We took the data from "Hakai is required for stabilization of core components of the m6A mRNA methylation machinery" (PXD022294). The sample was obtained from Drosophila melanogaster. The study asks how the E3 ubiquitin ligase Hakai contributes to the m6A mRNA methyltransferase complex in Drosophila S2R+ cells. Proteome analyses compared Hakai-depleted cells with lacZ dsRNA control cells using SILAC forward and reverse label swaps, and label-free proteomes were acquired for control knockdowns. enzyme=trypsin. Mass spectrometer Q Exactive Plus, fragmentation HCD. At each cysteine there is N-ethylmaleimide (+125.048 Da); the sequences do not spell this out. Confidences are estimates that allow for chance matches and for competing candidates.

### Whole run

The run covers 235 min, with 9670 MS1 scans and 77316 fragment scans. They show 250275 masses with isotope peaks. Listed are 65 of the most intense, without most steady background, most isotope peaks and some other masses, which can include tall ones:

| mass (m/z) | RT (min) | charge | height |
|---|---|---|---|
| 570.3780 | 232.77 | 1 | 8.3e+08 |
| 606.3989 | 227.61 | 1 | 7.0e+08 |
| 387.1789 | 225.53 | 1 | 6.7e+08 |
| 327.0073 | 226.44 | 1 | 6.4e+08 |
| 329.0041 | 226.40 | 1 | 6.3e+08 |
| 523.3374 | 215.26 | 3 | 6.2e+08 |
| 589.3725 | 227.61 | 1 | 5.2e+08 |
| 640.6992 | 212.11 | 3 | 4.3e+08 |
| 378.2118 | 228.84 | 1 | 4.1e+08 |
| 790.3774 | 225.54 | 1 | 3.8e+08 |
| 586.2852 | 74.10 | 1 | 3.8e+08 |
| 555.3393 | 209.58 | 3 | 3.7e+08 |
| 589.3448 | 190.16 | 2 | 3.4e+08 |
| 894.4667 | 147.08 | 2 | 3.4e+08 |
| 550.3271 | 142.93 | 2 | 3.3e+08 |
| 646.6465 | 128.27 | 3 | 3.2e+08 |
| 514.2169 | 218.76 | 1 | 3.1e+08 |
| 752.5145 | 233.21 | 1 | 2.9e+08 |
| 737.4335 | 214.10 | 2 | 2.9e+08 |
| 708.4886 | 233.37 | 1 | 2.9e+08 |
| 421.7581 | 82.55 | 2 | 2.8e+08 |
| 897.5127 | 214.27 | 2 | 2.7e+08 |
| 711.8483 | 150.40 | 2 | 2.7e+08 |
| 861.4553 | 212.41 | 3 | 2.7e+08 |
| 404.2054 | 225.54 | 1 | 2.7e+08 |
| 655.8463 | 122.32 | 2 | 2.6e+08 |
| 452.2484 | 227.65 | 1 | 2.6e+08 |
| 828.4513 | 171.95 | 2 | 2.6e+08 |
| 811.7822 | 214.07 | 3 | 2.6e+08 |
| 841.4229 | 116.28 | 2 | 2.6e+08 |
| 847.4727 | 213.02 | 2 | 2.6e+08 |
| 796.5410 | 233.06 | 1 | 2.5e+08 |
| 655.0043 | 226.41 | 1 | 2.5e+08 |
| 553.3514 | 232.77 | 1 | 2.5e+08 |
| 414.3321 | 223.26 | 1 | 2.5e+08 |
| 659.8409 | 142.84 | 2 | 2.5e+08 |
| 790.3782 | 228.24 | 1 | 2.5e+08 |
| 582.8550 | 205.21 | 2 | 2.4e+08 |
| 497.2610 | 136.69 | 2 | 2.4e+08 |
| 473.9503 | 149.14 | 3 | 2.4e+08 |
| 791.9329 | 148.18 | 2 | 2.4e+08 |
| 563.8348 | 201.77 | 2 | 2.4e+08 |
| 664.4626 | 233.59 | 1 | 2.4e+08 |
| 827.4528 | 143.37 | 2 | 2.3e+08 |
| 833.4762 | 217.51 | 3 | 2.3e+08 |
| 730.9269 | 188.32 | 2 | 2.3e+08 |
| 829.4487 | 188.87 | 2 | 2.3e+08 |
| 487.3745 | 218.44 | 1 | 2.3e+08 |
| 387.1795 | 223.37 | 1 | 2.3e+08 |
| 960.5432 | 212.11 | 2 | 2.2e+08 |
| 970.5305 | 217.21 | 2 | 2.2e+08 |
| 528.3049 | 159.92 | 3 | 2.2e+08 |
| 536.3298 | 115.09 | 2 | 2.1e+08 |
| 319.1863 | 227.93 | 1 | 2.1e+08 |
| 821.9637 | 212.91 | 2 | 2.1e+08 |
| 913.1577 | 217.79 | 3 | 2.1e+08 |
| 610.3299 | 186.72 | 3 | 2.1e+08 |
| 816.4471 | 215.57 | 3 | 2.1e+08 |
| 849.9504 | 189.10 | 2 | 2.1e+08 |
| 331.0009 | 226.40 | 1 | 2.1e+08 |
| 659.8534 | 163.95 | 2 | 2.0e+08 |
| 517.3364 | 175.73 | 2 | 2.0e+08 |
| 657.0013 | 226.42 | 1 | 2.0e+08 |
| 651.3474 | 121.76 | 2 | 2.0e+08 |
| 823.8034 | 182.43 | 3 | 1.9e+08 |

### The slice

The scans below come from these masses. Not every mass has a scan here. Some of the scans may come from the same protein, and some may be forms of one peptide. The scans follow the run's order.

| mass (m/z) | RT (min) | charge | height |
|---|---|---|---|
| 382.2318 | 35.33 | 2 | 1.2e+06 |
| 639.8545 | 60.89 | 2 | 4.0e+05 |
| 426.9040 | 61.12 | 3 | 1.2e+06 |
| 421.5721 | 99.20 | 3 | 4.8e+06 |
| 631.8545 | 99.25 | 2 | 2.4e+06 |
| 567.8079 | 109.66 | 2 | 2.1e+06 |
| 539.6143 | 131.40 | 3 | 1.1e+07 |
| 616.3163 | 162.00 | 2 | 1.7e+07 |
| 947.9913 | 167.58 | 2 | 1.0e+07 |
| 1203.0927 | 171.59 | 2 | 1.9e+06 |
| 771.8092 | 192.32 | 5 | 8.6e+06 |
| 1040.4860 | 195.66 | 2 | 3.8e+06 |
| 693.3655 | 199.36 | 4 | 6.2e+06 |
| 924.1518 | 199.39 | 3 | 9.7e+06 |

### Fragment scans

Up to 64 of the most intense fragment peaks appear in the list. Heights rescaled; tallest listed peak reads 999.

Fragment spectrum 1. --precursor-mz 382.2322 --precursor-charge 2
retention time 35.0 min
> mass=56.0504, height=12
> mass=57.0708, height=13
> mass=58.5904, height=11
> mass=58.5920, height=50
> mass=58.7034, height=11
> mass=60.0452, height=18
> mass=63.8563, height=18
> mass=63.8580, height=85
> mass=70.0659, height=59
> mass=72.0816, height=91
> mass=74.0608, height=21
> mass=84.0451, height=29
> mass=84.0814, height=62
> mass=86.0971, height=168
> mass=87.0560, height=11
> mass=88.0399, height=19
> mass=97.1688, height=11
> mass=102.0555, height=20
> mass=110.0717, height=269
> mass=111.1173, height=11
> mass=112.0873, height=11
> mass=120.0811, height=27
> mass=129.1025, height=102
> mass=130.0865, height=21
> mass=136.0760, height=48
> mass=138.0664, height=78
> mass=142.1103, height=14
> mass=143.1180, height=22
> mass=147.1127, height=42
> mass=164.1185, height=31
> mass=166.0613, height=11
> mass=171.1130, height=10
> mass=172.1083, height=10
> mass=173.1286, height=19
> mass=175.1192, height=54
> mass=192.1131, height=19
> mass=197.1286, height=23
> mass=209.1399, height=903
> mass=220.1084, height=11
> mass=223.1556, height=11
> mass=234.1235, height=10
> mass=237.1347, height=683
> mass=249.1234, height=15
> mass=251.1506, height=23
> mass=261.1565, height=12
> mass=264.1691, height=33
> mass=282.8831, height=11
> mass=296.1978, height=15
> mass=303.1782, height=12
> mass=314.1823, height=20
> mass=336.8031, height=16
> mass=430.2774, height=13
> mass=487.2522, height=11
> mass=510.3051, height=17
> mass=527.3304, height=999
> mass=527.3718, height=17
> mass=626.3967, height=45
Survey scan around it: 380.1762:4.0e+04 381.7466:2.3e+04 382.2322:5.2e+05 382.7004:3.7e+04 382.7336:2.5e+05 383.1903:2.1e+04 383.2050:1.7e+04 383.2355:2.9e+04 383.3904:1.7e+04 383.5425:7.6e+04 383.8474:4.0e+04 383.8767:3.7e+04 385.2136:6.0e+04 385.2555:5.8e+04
Rank 1: HVPVVGR (confidence 45%)
Source protein: Pyridoxal-dependent decarboxylase domain-containing protein 1 (Dmel\CG1486, Q9VRG8), if the peptide is right
Annotation: {"527.3304": "y5", "209.1399": "a2", "237.1347": "b2", "110.0717": "Imm-H", "72.0816": "Imm-V", "70.0659": "Imm-P", "175.1192": "y1", "626.3967": "y6", "264.1691": "y5++", "197.1286": "VP internal", "314.1823": "y3-NH3", "510.3051": "y5-NH3", "296.1978": "VPV internal", "430.2774": "y4", "112.0873": "Imm-R-NH3"}

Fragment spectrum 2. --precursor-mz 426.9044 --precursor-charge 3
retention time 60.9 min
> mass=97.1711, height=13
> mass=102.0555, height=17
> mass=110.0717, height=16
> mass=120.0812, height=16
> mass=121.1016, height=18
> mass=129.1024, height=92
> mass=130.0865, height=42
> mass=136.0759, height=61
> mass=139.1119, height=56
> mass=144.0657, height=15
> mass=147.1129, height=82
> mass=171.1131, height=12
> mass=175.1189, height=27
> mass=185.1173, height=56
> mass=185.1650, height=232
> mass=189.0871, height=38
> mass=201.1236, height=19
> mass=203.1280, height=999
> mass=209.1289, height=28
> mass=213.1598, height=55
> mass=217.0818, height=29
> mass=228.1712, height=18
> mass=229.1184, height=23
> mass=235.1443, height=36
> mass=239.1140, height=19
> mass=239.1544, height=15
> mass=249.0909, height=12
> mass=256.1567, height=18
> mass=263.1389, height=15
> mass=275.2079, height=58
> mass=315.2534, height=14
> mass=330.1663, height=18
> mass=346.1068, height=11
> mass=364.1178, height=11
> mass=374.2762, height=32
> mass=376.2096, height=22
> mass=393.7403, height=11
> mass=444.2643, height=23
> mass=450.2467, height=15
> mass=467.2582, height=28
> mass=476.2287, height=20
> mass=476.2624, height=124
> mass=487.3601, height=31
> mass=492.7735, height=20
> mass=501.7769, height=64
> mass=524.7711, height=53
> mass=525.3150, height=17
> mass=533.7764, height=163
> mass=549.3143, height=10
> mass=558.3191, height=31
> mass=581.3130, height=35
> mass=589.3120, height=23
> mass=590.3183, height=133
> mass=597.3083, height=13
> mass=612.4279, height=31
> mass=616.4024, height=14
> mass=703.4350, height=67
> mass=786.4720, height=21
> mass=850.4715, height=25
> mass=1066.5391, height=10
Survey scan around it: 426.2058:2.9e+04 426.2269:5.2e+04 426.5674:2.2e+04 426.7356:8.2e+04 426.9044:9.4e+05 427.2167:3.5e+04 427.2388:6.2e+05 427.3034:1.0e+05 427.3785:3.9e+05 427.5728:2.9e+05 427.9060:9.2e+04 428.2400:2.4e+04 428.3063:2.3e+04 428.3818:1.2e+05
Rank 1: VLDTM[Oxidation]SEIVKK (confidence 99%)
Source protein: Pyridoxal-dependent decarboxylase domain-containing protein 1 (Dmel\CG1486, Q9VRG8)
Annotation: {"185.1650": "a2", "533.7764": "y9++", "590.3183": "y10++", "476.2624": "y8++", "129.1024": "y1-H2O", "147.1129": "y1", "703.4350": "y6", "501.7769": "y9-CH4SO++", "275.2079": "y2", "213.1598": "b2", "524.7711": "y9-H2O++", "130.0865": "y1-NH3", "581.3130": "y10-H2O++", "374.2762": "y3", "558.3191": "y10-CH4SO++", "487.3601": "y4", "467.2582": "y8-H2O++", "850.4715": "y7", "444.2643": "y8-CH4SO++", "786.4720": "y7-CH4SO", "330.1663": "LDT internal", "102.0555": "Imm-E", "616.4024": "y5", "364.1178": "DTM[Oxidation] internal", "346.1068": "DTM[Oxidation]-H2O internal", "1066.5391": "y9"}

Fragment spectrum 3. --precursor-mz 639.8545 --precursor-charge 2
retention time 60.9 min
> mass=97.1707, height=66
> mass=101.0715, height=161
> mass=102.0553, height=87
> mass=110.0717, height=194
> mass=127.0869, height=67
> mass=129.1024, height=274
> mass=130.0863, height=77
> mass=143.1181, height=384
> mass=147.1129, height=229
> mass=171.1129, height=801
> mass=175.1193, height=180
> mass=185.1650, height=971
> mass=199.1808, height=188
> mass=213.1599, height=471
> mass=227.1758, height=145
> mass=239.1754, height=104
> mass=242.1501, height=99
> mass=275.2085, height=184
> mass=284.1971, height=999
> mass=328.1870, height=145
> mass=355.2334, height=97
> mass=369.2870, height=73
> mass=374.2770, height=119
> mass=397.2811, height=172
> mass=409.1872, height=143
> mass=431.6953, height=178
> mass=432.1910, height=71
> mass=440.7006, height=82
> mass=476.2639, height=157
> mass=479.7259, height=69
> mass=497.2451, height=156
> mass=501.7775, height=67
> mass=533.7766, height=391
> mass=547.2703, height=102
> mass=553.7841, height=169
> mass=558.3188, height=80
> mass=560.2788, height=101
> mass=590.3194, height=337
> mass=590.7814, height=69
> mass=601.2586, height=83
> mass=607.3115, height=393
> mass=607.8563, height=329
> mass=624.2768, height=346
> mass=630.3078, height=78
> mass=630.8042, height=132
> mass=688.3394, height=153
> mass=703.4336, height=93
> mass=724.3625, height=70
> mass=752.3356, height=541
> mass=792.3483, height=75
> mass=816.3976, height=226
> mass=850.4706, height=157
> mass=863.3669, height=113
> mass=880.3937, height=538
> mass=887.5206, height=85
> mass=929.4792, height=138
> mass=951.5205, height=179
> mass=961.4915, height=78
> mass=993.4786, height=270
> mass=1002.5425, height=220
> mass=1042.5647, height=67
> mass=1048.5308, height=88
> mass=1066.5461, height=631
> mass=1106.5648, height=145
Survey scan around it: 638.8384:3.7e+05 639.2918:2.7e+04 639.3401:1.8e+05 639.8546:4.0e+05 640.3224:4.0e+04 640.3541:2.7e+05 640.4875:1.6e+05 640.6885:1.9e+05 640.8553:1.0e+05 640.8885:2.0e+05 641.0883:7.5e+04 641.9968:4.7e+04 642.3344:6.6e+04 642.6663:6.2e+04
Same neutral mass as scan 2, at another charge and at about the same time. The peaks in common include that scan's y2, y3, y6, y7, y8++, y9, y9++ and y10++.
Rank 1: VLDTM[Oxidation]SEIVKK (confidence 99%)
Source protein: Pyridoxal-dependent decarboxylase domain-containing protein 1 (Dmel\CG1486, Q9VRG8)
Annotation: {"185.1650": "a2", "1066.5461": "y9", "213.1599": "b2", "533.7766": "y9++", "590.3194": "y10++", "607.8563": "parent-CH4SO++", "129.1024": "y1-H2O", "147.1129": "y1", "1002.5425": "y9-CH4SO", "275.2085": "y2", "951.5205": "y8", "850.4706": "y7", "476.2639": "y8++", "328.1870": "b3", "374.2770": "y3", "703.4336": "y6", "1048.5308": "y9-H2O", "102.0553": "Imm-E", "887.5206": "y8-CH4SO", "558.3188": "y10-CH4SO++", "130.0863": "y1-NH3", "792.3483": "b7", "501.7775": "y9-CH4SO++"}
Probable co-eluting peptide: AVLLQQSQSM[Oxidation]R, charge 2, m/z 638.84; its peaks: b2 171.1129, y1 175.1193, b3 284.1971, b4 397.2811, y3 409.1872, y5 624.2768, y6 752.3356, y7 880.3937, y8 993.4786, y9 1106.5648

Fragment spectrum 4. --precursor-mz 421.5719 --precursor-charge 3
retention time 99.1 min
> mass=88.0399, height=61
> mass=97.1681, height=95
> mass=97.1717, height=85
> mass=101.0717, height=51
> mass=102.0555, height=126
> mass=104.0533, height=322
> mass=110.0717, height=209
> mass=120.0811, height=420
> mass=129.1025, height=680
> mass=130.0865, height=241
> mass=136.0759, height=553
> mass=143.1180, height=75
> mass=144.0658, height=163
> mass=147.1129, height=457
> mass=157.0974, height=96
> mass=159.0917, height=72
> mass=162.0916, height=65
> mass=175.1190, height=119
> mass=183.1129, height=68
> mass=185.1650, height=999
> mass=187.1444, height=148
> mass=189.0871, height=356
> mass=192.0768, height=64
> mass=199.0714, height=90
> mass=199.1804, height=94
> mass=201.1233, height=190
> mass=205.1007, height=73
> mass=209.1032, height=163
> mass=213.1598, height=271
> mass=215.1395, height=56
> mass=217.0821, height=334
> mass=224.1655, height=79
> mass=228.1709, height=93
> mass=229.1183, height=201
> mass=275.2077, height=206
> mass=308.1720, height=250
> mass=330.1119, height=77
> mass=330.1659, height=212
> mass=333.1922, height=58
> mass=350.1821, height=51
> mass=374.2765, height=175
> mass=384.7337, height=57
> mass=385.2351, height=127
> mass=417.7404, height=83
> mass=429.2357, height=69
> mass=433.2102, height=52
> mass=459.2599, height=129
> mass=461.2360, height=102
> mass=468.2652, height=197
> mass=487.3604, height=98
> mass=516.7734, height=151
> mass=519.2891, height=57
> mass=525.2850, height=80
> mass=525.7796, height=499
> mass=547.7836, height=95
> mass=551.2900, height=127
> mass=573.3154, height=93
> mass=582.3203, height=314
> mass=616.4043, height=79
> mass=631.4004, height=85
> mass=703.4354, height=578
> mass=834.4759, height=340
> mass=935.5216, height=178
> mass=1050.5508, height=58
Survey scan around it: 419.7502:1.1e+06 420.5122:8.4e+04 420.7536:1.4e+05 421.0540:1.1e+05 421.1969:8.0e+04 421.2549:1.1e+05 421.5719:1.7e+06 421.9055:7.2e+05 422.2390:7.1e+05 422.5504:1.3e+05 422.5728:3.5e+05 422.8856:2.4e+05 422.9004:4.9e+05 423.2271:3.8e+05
Relative to scan 2, this peptide measures about 16.00 Da lighter. Shared peaks include scan 2's b2, y1, y2, y3, y4, y5 and y6. Shifted by that mass, divided by the ion's charge: that scan's y7 to 834.4759, y8++ to 468.2652, y9 to 1050.5508, y9++ to 525.7796, y10++ to 582.3203.
Rank 1: VLDTMSEIVKK (confidence 99%)
Source protein: Pyridoxal-dependent decarboxylase domain-containing protein 1 (Dmel\CG1486, Q9VRG8)
Annotation: {"185.1650": "a2", "129.1025": "y1-H2O", "703.4354": "y6", "525.7796": "y9++", "147.1129": "y1", "189.0871": "DT-CO internal", "834.4759": "y7", "217.0821": "DT internal", "104.0533": "Imm-M", "582.3203": "y10++", "213.1598": "b2", "130.0865": "y1-NH3", "330.1659": "LDT internal", "275.2077": "y2", "229.1183": "LD internal", "468.2652": "y8++", "201.1233": "LD-CO internal", "935.5216": "y8", "374.2765": "y3", "516.7734": "y9-H2O++", "459.2599": "y8-H2O++", "102.0555": "Imm-E", "487.3604": "y4", "228.1709": "VK internal", "573.3154": "y10-H2O++", "199.0714": "DT-H2O internal", "417.7404": "y7++", "616.4043": "y5", "429.2357": "b4", "88.0399": "Imm-D", "1050.5508": "y9"}

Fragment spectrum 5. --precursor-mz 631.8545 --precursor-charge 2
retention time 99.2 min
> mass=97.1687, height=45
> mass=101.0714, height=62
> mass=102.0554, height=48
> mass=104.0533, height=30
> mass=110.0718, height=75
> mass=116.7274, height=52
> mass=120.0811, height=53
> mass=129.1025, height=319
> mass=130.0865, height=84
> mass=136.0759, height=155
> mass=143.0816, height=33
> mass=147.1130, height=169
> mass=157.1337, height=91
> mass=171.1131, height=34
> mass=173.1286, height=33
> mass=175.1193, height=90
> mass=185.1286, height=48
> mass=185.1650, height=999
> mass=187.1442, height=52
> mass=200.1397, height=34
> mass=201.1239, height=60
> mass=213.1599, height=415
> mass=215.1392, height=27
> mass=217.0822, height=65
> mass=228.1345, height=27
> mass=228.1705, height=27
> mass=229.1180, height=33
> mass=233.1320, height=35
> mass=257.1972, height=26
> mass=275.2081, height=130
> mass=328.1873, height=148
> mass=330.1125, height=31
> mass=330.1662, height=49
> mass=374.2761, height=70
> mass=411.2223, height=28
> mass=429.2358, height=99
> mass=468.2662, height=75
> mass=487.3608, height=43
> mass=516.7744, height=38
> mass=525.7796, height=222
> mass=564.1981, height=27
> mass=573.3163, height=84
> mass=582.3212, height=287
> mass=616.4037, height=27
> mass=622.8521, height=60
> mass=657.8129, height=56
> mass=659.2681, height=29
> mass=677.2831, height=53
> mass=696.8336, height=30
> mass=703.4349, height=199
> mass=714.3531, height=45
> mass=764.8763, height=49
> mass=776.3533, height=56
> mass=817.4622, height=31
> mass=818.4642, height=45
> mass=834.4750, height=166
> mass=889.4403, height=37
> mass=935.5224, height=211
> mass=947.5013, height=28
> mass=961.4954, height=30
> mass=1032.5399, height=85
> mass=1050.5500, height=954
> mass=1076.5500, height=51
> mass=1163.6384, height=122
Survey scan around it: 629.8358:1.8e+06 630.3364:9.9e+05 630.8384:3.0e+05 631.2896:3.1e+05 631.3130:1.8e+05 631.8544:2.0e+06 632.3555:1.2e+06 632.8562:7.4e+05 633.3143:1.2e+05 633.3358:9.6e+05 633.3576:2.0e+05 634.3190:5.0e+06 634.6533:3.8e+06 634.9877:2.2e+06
The same neutral mass as scan 4, in a different charge state and at about the same time. The peaks in common include that scan's y5, y6, y7, y8, y8++, y9, y9++ and y10++.
Rank 1: VLDTMSEIVKK (confidence 99%)
Source protein: Pyridoxal-dependent decarboxylase domain-containing protein 1 (Dmel\CG1486, Q9VRG8)
Annotation: {"185.1650": "a2", "1050.5500": "y9", "213.1599": "b2", "129.1025": "y1-H2O", "582.3212": "y10++", "525.7796": "y9++", "935.5224": "y8", "703.4349": "y6", "147.1130": "y1", "834.4750": "y7", "328.1873": "b3", "275.2081": "y2", "1163.6384": "y10", "429.2358": "b4", "1032.5399": "y9-H2O", "130.0865": "y1-NH3", "573.3163": "y10-H2O++", "468.2662": "y8++", "374.2761": "y3", "217.0822": "DT internal", "201.1239": "LD-CO internal", "622.8521": "parent-H2O++", "776.3533": "b7", "330.1662": "LDT internal", "102.0554": "Imm-E", "487.3608": "y4", "516.7744": "y9-H2O++", "889.4403": "b8", "229.1180": "LD internal", "104.0533": "Imm-M", "411.2223": "b4-H2O", "228.1705": "VK internal", "616.4037": "y5", "257.1972": "y2-H2O"}

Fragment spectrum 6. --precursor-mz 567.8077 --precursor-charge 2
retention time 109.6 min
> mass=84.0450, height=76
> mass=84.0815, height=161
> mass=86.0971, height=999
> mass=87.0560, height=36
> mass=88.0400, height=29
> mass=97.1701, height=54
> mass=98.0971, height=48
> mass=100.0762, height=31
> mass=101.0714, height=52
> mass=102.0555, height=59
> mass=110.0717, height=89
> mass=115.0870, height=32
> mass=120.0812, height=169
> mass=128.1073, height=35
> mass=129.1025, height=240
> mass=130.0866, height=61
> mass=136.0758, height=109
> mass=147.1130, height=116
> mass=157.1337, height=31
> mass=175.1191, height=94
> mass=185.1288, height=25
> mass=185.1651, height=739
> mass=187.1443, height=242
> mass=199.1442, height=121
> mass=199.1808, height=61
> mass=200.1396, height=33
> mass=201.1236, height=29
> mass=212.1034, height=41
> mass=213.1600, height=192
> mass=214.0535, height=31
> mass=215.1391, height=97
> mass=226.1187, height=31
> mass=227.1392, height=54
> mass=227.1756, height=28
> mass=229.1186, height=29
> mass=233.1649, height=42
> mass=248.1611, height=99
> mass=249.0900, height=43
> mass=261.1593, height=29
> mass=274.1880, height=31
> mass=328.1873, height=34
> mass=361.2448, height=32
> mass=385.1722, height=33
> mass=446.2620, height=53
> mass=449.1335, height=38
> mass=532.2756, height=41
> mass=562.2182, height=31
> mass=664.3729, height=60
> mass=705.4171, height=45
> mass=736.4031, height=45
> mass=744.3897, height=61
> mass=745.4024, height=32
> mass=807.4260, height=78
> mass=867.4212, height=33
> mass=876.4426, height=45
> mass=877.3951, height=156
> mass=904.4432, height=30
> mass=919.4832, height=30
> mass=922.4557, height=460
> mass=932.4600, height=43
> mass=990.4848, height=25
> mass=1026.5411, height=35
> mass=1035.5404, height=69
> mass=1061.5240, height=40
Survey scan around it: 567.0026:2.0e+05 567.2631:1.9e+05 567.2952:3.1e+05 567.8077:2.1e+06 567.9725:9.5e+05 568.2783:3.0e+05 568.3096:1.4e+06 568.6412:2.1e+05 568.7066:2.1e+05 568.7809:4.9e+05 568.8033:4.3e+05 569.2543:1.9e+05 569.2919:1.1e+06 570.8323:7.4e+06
Compared with scan 4, the neutral mass is about 128.09 Da lighter. Shared peaks include scan 4's b2 and y1. Moved by the same mass: that scan's y8 to 807.4260 (y7 here), y9 to 922.4557 (y8 here).
Rank 1: VLDTMSEIVK (confidence 60%)
Source protein: Pyridoxal-dependent decarboxylase domain-containing protein 1 (Dmel\CG1486, Q9VRG8), if the peptide is right
Annotation: {"86.0971": "Imm-L/I", "185.1651": "a2", "922.4557": "y8", "129.1025": "y1-H2O", "213.1600": "b2", "84.0815": "Imm-K-NH3", "147.1130": "y1", "807.4260": "y7", "84.0450": "Imm-E-H2O", "1035.5404": "y9", "130.0866": "y1-NH3", "102.0555": "Imm-E", "328.1873": "b3", "904.4432": "y8-H2O", "201.1236": "LD-CO internal", "229.1186": "LD internal", "88.0400": "Imm-D"}

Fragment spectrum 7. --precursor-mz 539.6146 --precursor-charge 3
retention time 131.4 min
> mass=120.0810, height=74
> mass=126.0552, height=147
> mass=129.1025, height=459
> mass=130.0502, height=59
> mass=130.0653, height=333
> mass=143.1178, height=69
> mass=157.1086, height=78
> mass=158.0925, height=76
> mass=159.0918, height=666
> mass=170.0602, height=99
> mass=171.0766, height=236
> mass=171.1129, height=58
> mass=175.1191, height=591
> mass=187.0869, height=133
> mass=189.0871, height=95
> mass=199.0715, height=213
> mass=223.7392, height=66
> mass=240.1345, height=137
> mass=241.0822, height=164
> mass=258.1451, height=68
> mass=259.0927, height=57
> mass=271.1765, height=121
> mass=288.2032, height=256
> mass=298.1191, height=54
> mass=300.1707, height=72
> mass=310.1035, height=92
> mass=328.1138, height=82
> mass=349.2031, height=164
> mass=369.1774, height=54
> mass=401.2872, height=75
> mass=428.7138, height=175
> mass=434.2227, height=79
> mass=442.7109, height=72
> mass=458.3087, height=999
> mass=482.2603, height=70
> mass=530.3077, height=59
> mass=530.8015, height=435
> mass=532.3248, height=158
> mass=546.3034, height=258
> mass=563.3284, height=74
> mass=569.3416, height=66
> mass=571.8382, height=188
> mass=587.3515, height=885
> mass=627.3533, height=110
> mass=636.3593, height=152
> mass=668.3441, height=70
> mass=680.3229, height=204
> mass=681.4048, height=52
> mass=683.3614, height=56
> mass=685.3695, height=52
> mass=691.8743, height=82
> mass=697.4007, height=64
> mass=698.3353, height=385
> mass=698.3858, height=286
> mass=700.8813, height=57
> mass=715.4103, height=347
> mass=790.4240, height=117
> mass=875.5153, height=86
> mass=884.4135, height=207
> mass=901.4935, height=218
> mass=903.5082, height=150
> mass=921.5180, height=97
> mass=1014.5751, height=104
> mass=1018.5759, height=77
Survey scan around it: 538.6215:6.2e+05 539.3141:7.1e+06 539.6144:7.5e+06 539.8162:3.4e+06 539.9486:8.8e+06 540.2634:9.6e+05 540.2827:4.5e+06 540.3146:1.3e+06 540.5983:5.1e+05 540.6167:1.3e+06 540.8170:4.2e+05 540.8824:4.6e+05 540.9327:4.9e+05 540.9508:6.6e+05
Rank 1: ESEEKLWQEGILR (confidence 99%)
Source protein: Pyridoxal-dependent decarboxylase domain-containing protein 1 (Dmel\CG1486, Q9VRG8)
Annotation: {"458.3087": "y4", "587.3515": "y5", "159.0918": "Imm-W", "175.1191": "y1", "698.3353": "b6-H2O", "715.4103": "y6", "698.3858": "y6-NH3", "288.2032": "y2", "901.4935": "y7", "199.0715": "b2-H2O", "884.4135": "b7-H2O", "571.8382": "y9++", "241.0822": "EE-H2O internal", "349.2031": "y6-H2O++", "636.3593": "y10++", "240.1345": "EK-H2O internal", "271.1765": "y2-NH3", "627.3533": "y10-H2O++", "1014.5751": "y8", "189.0871": "a2", "691.8743": "y11-H2O++", "328.1138": "b3-H2O", "157.1086": "y1-H2O", "158.0925": "y1-NH3", "401.2872": "y3", "563.3284": "y9-NH3++", "442.7109": "b7-H2O++", "300.1707": "LW internal", "143.1178": "GI-CO internal", "258.1451": "EK internal", "569.3416": "y5-H2O", "697.4007": "y6-H2O", "171.1129": "GI internal", "259.0927": "EE internal", "700.8813": "y11++"}
Probable co-eluting peptide: RFLEPFLR, charge 2, m/z 539.31; its peaks: y4 532.3248, b4 546.3034, b6 790.4240, b7 903.5082, y7 921.5180

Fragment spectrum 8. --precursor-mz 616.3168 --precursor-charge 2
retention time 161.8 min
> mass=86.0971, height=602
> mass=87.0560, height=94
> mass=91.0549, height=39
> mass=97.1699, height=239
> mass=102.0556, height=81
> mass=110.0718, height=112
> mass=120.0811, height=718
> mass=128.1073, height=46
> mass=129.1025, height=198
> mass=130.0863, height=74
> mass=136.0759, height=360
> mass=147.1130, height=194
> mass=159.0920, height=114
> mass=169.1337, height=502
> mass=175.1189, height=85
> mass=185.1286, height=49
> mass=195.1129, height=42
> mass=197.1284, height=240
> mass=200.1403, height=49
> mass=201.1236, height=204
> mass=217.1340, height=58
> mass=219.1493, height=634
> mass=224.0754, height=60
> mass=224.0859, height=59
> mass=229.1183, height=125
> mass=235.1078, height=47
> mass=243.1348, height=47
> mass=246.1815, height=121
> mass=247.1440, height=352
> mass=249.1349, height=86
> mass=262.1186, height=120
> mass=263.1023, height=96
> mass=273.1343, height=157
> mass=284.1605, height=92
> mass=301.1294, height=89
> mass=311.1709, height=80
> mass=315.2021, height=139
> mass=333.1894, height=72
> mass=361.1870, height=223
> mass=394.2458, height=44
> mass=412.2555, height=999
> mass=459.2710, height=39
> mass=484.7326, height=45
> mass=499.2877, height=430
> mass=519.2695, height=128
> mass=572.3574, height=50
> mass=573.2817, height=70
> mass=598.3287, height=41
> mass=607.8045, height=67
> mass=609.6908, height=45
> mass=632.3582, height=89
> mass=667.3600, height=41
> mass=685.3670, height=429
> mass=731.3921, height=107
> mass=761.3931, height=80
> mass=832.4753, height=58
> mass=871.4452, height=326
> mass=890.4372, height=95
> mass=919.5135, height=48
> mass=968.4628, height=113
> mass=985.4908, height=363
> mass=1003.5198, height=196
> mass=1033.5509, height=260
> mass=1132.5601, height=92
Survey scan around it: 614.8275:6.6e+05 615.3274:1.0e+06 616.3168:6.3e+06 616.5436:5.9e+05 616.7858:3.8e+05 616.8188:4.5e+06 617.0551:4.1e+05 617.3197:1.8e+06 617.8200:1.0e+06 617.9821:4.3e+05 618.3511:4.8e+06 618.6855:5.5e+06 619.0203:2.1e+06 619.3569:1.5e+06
Rank 1: VFNWWSPPAK (confidence 99%)
Source protein: Pyridoxal-dependent decarboxylase domain-containing protein 1 (Dmel\CG1486, Q9VRG8)
Annotation: {"412.2555": "y4", "120.0811": "Imm-F", "219.1493": "a2", "499.2877": "y5", "685.3670": "y6", "985.4908": "y8", "247.1440": "b2", "871.4452": "y7", "361.1870": "b3", "201.1236": "y2-NH3", "129.1025": "y1-H2O", "147.1130": "y1", "273.1343": "NW-CO internal", "315.2021": "y3", "262.1186": "FN internal", "159.0920": "Imm-W", "968.4628": "y8-NH3", "87.0560": "Imm-N", "1132.5601": "y9", "301.1294": "NW internal", "130.0863": "y1-NH3", "333.1894": "a3", "607.8045": "parent-NH3++", "200.1403": "y2-H2O", "484.7326": "y8-NH3++", "394.2458": "y4-H2O", "195.1129": "PP internal", "667.3600": "y6-H2O"}

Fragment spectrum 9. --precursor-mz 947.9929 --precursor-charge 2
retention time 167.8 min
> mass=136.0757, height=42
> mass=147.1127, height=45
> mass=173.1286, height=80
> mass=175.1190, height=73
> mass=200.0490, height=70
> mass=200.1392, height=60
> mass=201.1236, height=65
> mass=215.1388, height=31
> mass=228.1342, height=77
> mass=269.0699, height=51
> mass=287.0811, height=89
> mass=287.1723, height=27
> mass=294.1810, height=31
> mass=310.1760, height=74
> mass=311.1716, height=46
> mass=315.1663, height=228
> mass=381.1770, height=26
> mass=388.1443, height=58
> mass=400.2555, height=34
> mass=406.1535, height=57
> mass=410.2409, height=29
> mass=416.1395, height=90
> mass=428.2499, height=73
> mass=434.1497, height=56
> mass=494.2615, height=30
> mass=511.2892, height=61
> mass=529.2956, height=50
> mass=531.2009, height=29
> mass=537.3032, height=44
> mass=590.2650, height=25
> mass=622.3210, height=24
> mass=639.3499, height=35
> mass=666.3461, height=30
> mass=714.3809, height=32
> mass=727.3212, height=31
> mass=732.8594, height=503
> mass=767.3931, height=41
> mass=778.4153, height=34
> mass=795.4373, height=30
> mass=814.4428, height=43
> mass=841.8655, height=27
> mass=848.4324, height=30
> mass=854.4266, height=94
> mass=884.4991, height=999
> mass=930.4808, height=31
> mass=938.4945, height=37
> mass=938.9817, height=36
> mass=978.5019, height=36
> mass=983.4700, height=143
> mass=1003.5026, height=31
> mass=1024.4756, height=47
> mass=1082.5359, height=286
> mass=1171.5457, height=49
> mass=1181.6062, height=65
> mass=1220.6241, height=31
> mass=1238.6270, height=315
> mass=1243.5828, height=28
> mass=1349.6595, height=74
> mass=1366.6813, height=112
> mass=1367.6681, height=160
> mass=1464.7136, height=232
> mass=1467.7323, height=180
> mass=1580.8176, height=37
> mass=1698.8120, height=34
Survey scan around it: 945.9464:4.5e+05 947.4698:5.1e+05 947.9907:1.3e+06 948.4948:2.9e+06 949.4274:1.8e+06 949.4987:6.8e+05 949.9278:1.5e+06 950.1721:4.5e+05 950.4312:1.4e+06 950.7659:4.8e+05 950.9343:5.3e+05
Rank 1: SLNLTQGVVESTENIYK (confidence 99%)
Source protein: Pyridoxal-dependent decarboxylase domain-containing protein 1 (Dmel\CG1486, Q9VRG8)
Annotation: {"1238.6270": "y11", "1082.5359": "y9", "315.1663": "b3", "1467.7323": "y13", "983.4700": "y8", "1366.6813": "y12", "854.4266": "y7", "173.1286": "a2", "228.1342": "LN internal", "310.1760": "y2", "1349.6595": "y12-NH3", "428.2499": "b4", "1181.6062": "y10", "201.1236": "b2", "511.2892": "b5-H2O", "200.1392": "LN-CO internal", "529.2956": "b5", "147.1127": "y1", "537.3032": "y4", "136.0757": "Imm-Y", "767.3931": "y6", "1580.8176": "y14", "938.9817": "parent-H2O++", "639.3499": "b6-H2O", "400.2555": "a4", "714.3809": "b7", "1220.6241": "y11-H2O", "215.1388": "LT internal", "666.3461": "y5", "795.4373": "b8-H2O", "410.2409": "b4-H2O", "287.1723": "a3"}

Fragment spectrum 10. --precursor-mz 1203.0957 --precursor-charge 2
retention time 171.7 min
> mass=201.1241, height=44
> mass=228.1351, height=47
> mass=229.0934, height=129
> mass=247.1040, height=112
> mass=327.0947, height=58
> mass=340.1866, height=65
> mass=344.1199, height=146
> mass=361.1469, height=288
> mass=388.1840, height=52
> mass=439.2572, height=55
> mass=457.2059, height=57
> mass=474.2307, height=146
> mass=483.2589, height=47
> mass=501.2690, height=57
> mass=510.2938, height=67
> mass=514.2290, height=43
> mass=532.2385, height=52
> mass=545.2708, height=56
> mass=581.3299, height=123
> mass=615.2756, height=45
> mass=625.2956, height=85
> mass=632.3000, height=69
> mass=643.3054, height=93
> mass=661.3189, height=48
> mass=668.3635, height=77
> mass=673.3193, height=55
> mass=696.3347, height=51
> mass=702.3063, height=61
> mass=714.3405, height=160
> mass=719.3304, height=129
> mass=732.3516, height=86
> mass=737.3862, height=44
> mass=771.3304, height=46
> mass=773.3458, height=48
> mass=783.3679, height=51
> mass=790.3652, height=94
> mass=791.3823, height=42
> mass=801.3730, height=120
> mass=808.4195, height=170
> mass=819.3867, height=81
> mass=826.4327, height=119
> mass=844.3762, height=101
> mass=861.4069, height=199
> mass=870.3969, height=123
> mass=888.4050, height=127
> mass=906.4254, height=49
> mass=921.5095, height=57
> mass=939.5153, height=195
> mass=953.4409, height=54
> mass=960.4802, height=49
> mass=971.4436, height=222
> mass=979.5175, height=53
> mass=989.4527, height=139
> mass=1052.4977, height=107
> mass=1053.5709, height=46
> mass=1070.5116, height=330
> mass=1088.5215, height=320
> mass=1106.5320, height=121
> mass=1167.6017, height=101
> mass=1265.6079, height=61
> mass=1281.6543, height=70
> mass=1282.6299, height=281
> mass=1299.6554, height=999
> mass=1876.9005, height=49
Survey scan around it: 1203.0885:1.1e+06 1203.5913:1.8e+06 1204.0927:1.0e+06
Rank 1: TVSQSSAASSTVPELVAASSAINNN (confidence 99%)
Source protein: Pyridoxal-dependent decarboxylase domain-containing protein 1 (Dmel\CG1486, Q9VRG8)
Annotation: {"1299.6554": "y13", "1088.5215": "b12-H2O", "361.1469": "y3", "1282.6299": "y13-NH3", "861.4069": "y9", "714.3405": "b8-H2O", "344.1199": "y3-NH3", "474.2307": "y4", "989.4527": "b11-H2O", "229.0934": "y2-H2O", "719.3304": "y7", "888.4050": "b10-H2O", "581.3299": "PELVAA internal", "1106.5320": "b12", "801.3730": "b9-H2O", "247.1040": "y2", "844.3762": "y9-NH3", "790.3652": "y8", "643.3054": "b7-H2O", "732.3516": "b8", "819.3867": "b9", "1281.6543": "y13-H2O", "632.3000": "y6", "510.2938": "PELVA internal", "340.1866": "PEL internal", "702.3063": "y7-NH3", "457.2059": "y4-NH3", "545.2708": "y5", "439.2572": "VPEL internal", "960.4802": "y10", "906.4254": "b10", "773.3458": "y8-NH3", "661.3189": "b7", "228.1351": "IN internal", "615.2756": "y6-NH3", "201.1241": "b2"}

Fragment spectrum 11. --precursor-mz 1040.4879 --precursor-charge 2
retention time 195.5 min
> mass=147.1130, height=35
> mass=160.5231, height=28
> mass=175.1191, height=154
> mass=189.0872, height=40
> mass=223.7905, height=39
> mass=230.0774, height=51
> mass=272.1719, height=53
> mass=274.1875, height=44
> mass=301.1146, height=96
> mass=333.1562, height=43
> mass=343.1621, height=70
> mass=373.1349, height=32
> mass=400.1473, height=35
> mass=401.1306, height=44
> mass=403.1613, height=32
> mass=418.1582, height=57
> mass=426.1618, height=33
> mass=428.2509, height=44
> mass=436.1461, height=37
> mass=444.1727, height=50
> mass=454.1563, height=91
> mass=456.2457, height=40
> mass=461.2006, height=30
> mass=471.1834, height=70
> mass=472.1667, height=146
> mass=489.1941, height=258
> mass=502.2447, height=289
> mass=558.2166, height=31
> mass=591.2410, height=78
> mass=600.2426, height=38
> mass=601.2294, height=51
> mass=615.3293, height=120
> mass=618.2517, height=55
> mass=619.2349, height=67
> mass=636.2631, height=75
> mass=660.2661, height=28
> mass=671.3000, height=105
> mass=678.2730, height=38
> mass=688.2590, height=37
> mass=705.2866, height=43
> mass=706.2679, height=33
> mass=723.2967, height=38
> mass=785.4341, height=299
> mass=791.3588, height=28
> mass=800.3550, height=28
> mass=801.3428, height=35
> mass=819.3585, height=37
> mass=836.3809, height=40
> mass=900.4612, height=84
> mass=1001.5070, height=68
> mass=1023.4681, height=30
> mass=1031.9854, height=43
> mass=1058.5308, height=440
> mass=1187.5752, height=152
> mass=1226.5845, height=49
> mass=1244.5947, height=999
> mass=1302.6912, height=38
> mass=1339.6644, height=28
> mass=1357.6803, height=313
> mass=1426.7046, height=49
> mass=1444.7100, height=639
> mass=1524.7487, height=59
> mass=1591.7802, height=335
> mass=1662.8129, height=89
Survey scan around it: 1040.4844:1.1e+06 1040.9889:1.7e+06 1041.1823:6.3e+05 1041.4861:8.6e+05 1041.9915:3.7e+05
Rank 1: STDNAFSLGEGTDGLICVR (confidence 99%)
Source protein: Pyridoxal-dependent decarboxylase domain-containing protein 1 (Dmel\CG1486, Q9VRG8)
Annotation: {"1244.5947": "y11", "1444.7100": "y13", "1058.5308": "y9", "1591.7802": "y14", "1357.6803": "y12", "785.4341": "y6", "502.2447": "y3", "489.1941": "b5", "175.1191": "y1", "1187.5752": "y10", "472.1667": "b5-NH3", "615.3293": "y4", "301.1146": "DNA internal", "1662.8129": "y15", "900.4612": "y7", "636.2631": "b6", "471.1834": "b5-H2O", "1001.5070": "y8", "619.2349": "b6-NH3", "418.1582": "b4", "618.2517": "b6-H2O", "230.0774": "DN internal", "1426.7046": "y13-H2O", "1226.5845": "y11-H2O", "401.1306": "b4-NH3", "274.1875": "y2", "333.1562": "NAF internal", "705.2866": "b7-H2O", "189.0872": "b2", "836.3809": "b8", "723.2967": "b7", "819.3585": "b8-NH3", "400.1473": "b4-H2O", "706.2679": "b7-NH3", "461.2006": "a5", "1339.6644": "y12-H2O"}

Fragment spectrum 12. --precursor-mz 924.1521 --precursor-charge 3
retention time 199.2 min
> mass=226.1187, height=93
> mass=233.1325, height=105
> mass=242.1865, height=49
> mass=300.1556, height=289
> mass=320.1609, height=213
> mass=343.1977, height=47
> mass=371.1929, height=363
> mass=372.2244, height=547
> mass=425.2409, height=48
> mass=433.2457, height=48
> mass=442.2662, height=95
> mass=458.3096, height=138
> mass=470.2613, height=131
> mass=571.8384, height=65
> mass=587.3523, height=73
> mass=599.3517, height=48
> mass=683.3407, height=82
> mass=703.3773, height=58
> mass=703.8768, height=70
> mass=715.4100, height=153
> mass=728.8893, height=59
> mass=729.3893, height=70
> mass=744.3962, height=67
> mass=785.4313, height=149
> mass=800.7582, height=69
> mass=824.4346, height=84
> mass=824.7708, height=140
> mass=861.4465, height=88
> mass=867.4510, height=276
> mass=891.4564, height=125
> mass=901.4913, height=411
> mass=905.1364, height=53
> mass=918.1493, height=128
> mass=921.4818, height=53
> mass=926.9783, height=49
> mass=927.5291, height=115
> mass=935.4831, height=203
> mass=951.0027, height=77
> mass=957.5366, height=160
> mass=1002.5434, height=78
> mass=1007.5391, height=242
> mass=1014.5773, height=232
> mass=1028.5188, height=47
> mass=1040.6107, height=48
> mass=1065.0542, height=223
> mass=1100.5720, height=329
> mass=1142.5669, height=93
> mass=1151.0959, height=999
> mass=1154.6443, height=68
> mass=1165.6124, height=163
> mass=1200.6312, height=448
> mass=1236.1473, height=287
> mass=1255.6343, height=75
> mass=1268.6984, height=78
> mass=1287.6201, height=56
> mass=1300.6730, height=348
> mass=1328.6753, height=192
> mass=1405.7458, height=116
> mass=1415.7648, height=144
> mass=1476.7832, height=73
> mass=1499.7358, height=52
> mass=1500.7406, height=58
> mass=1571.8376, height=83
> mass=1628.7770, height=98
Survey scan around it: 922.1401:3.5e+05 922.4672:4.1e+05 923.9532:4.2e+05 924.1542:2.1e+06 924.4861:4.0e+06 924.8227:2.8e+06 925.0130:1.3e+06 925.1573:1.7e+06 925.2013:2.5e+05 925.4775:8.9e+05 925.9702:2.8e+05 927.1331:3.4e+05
Relative to scan 7, the neutral mass is about 1153.61 Da heavier. Shared peaks include scan 7's y4, y5, y6, y7, y8 and y9++.
Rank 1: GIEAVTADLQRESEEKLWQEGILR (confidence 99%)
Source protein: Pyridoxal-dependent decarboxylase domain-containing protein 1 (Dmel\CG1486, Q9VRG8)
Annotation: {"1151.0959": "y19++", "1200.6312": "y20++", "901.4913": "y7", "371.1929": "b4", "1300.6730": "y22++", "1100.5720": "y18++", "300.1556": "b3", "1236.1473": "y21++", "867.4510": "y22+++", "1007.5391": "y16++", "1014.5773": "y8", "1065.0542": "y17++", "935.4831": "b17++", "715.4100": "y6", "824.7708": "y21+++ isotope", "458.3096": "y4", "470.2613": "b5", "918.1493": "parent-H2O+++", "1628.7770": "b15", "442.2662": "a5", "824.4346": "y21+++", "951.0027": "y15++", "587.3523": "y5", "744.3962": "y12++", "571.8384": "y9++", "1500.7406": "b14 isotope", "1499.7358": "b14", "242.1865": "KL internal", "343.1977": "a4", "1028.5188": "b18++"}
Probable co-eluting peptide: TAFIFNNLSQLNIPQK, charge 2, m/z 924.51; its peaks: b3 320.1609, y3 372.2244, b4 433.2457, y5 599.3517, b8 921.4818, y8 927.5291, y9 1040.6107, y11 1268.6984, y12 1415.7648, b13 1476.7832

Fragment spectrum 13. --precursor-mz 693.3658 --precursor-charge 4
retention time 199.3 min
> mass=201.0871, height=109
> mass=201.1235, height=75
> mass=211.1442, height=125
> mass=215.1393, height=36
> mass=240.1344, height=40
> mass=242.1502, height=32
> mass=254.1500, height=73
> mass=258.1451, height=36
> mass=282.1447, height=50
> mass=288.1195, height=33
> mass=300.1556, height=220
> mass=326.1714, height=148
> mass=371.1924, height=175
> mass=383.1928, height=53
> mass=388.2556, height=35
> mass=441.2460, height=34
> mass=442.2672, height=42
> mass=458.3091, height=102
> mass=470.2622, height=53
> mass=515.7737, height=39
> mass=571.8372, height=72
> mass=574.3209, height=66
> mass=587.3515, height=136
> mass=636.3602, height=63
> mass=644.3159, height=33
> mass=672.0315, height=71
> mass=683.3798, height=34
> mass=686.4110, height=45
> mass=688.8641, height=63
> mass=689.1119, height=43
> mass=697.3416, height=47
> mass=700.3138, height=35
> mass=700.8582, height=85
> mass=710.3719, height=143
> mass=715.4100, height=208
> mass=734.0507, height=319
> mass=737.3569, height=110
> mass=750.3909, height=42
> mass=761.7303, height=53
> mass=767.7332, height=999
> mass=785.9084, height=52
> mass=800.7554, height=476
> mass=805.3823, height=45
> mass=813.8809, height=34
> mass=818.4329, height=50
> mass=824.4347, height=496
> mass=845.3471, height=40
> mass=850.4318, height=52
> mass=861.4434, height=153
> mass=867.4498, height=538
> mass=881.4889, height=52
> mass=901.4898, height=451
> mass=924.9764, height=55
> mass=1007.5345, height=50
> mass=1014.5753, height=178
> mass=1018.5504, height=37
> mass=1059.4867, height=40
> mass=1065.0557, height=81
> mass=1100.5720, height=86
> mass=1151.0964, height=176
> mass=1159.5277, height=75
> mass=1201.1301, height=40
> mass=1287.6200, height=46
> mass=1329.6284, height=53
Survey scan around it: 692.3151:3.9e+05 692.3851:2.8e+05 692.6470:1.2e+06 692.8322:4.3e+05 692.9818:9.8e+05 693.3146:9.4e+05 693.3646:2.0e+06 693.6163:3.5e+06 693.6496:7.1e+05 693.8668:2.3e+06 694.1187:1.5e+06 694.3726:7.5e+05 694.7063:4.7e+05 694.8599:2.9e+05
The same neutral mass as scan 12, at another charge and at about the same time. Recurring here: scan 12's y8, y9++, y16++, y17++, y18++, y19++, y21+++ and y22+++.
Rank 1: GIEAVTADLQRESEEKLWQEGILR (confidence 99%)
Source protein: Pyridoxal-dependent decarboxylase domain-containing protein 1 (Dmel\CG1486, Q9VRG8)
Annotation: {"767.7332": "y19+++", "867.4498": "y22+++", "824.4347": "y21+++", "800.7554": "y20+++", "901.4898": "y7", "734.0507": "y18+++", "300.1556": "b3", "715.4100": "y6", "1014.5753": "y8", "1151.0964": "y19++", "371.1924": "b4", "710.3719": "y17+++", "587.3515": "y5", "201.0871": "EA internal", "458.3091": "y4", "1100.5720": "y18++", "1065.0557": "y17++", "201.1235": "VT internal", "571.8372": "y9++", "672.0315": "y16+++", "688.8641": "parent-H2O++++", "636.3602": "y10++", "470.2622": "b5", "282.1447": "b3-H2O", "1007.5345": "y16++", "689.1119": "parent-NH3++++", "442.2672": "a5", "240.1344": "EK-H2O internal", "258.1451": "EK internal", "288.1195": "TAD internal", "242.1502": "LQ internal"}

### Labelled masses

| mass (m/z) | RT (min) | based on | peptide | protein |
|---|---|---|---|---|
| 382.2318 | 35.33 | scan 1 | HVPVVGR (only a guess) | Pyridoxal-dependent decarboxylase domain-containing protein 1 (Q9VRG8), if the peptide is right |
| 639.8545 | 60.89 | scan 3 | VLDTM[Oxidation]SEIVKK | Pyridoxal-dependent decarboxylase domain-containing protein 1 (Q9VRG8) |
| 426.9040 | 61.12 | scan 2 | VLDTM[Oxidation]SEIVKK | Pyridoxal-dependent decarboxylase domain-containing protein 1 (Q9VRG8) |
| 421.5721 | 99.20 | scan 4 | VLDTMSEIVKK | Pyridoxal-dependent decarboxylase domain-containing protein 1 (Q9VRG8) |
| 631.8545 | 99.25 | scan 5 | VLDTMSEIVKK | Pyridoxal-dependent decarboxylase domain-containing protein 1 (Q9VRG8) |
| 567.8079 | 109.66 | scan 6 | VLDTMSEIVK (uncertain) | Pyridoxal-dependent decarboxylase domain-containing protein 1 (Q9VRG8), if the peptide is right |
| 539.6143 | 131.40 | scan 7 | ESEEKLWQEGILR | Pyridoxal-dependent decarboxylase domain-containing protein 1 (Q9VRG8) |
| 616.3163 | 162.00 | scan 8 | VFNWWSPPAK | Pyridoxal-dependent decarboxylase domain-containing protein 1 (Q9VRG8) |
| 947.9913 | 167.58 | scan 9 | SLNLTQGVVESTENIYK | Pyridoxal-dependent decarboxylase domain-containing protein 1 (Q9VRG8) |
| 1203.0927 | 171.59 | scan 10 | TVSQSSAASSTVPELVAASSAINNN | Pyridoxal-dependent decarboxylase domain-containing protein 1 (Q9VRG8) |
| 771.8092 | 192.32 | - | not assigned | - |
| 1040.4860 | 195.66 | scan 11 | STDNAFSLGEGTDGLICVR | Pyridoxal-dependent decarboxylase domain-containing protein 1 (Q9VRG8) |
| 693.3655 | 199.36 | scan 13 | GIEAVTADLQRESEEKLWQEGILR | Pyridoxal-dependent decarboxylase domain-containing protein 1 (Q9VRG8) |
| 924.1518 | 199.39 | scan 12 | GIEAVTADLQRESEEKLWQEGILR | Pyridoxal-dependent decarboxylase domain-containing protein 1 (Q9VRG8) |

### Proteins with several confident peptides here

- Scans 2, 3, 4, 5, 7, 8, 9, 10, 11, 12 and 13: 7 peptides of Pyridoxal-dependent decarboxylase domain-containing protein 1 (Dmel\CG1486, Q9VRG8). These scans cover residues 616-634, 664-698, 706-715, 723-739 and 828-852 of its 852 residues. Scans 1 and 6 may belong here too.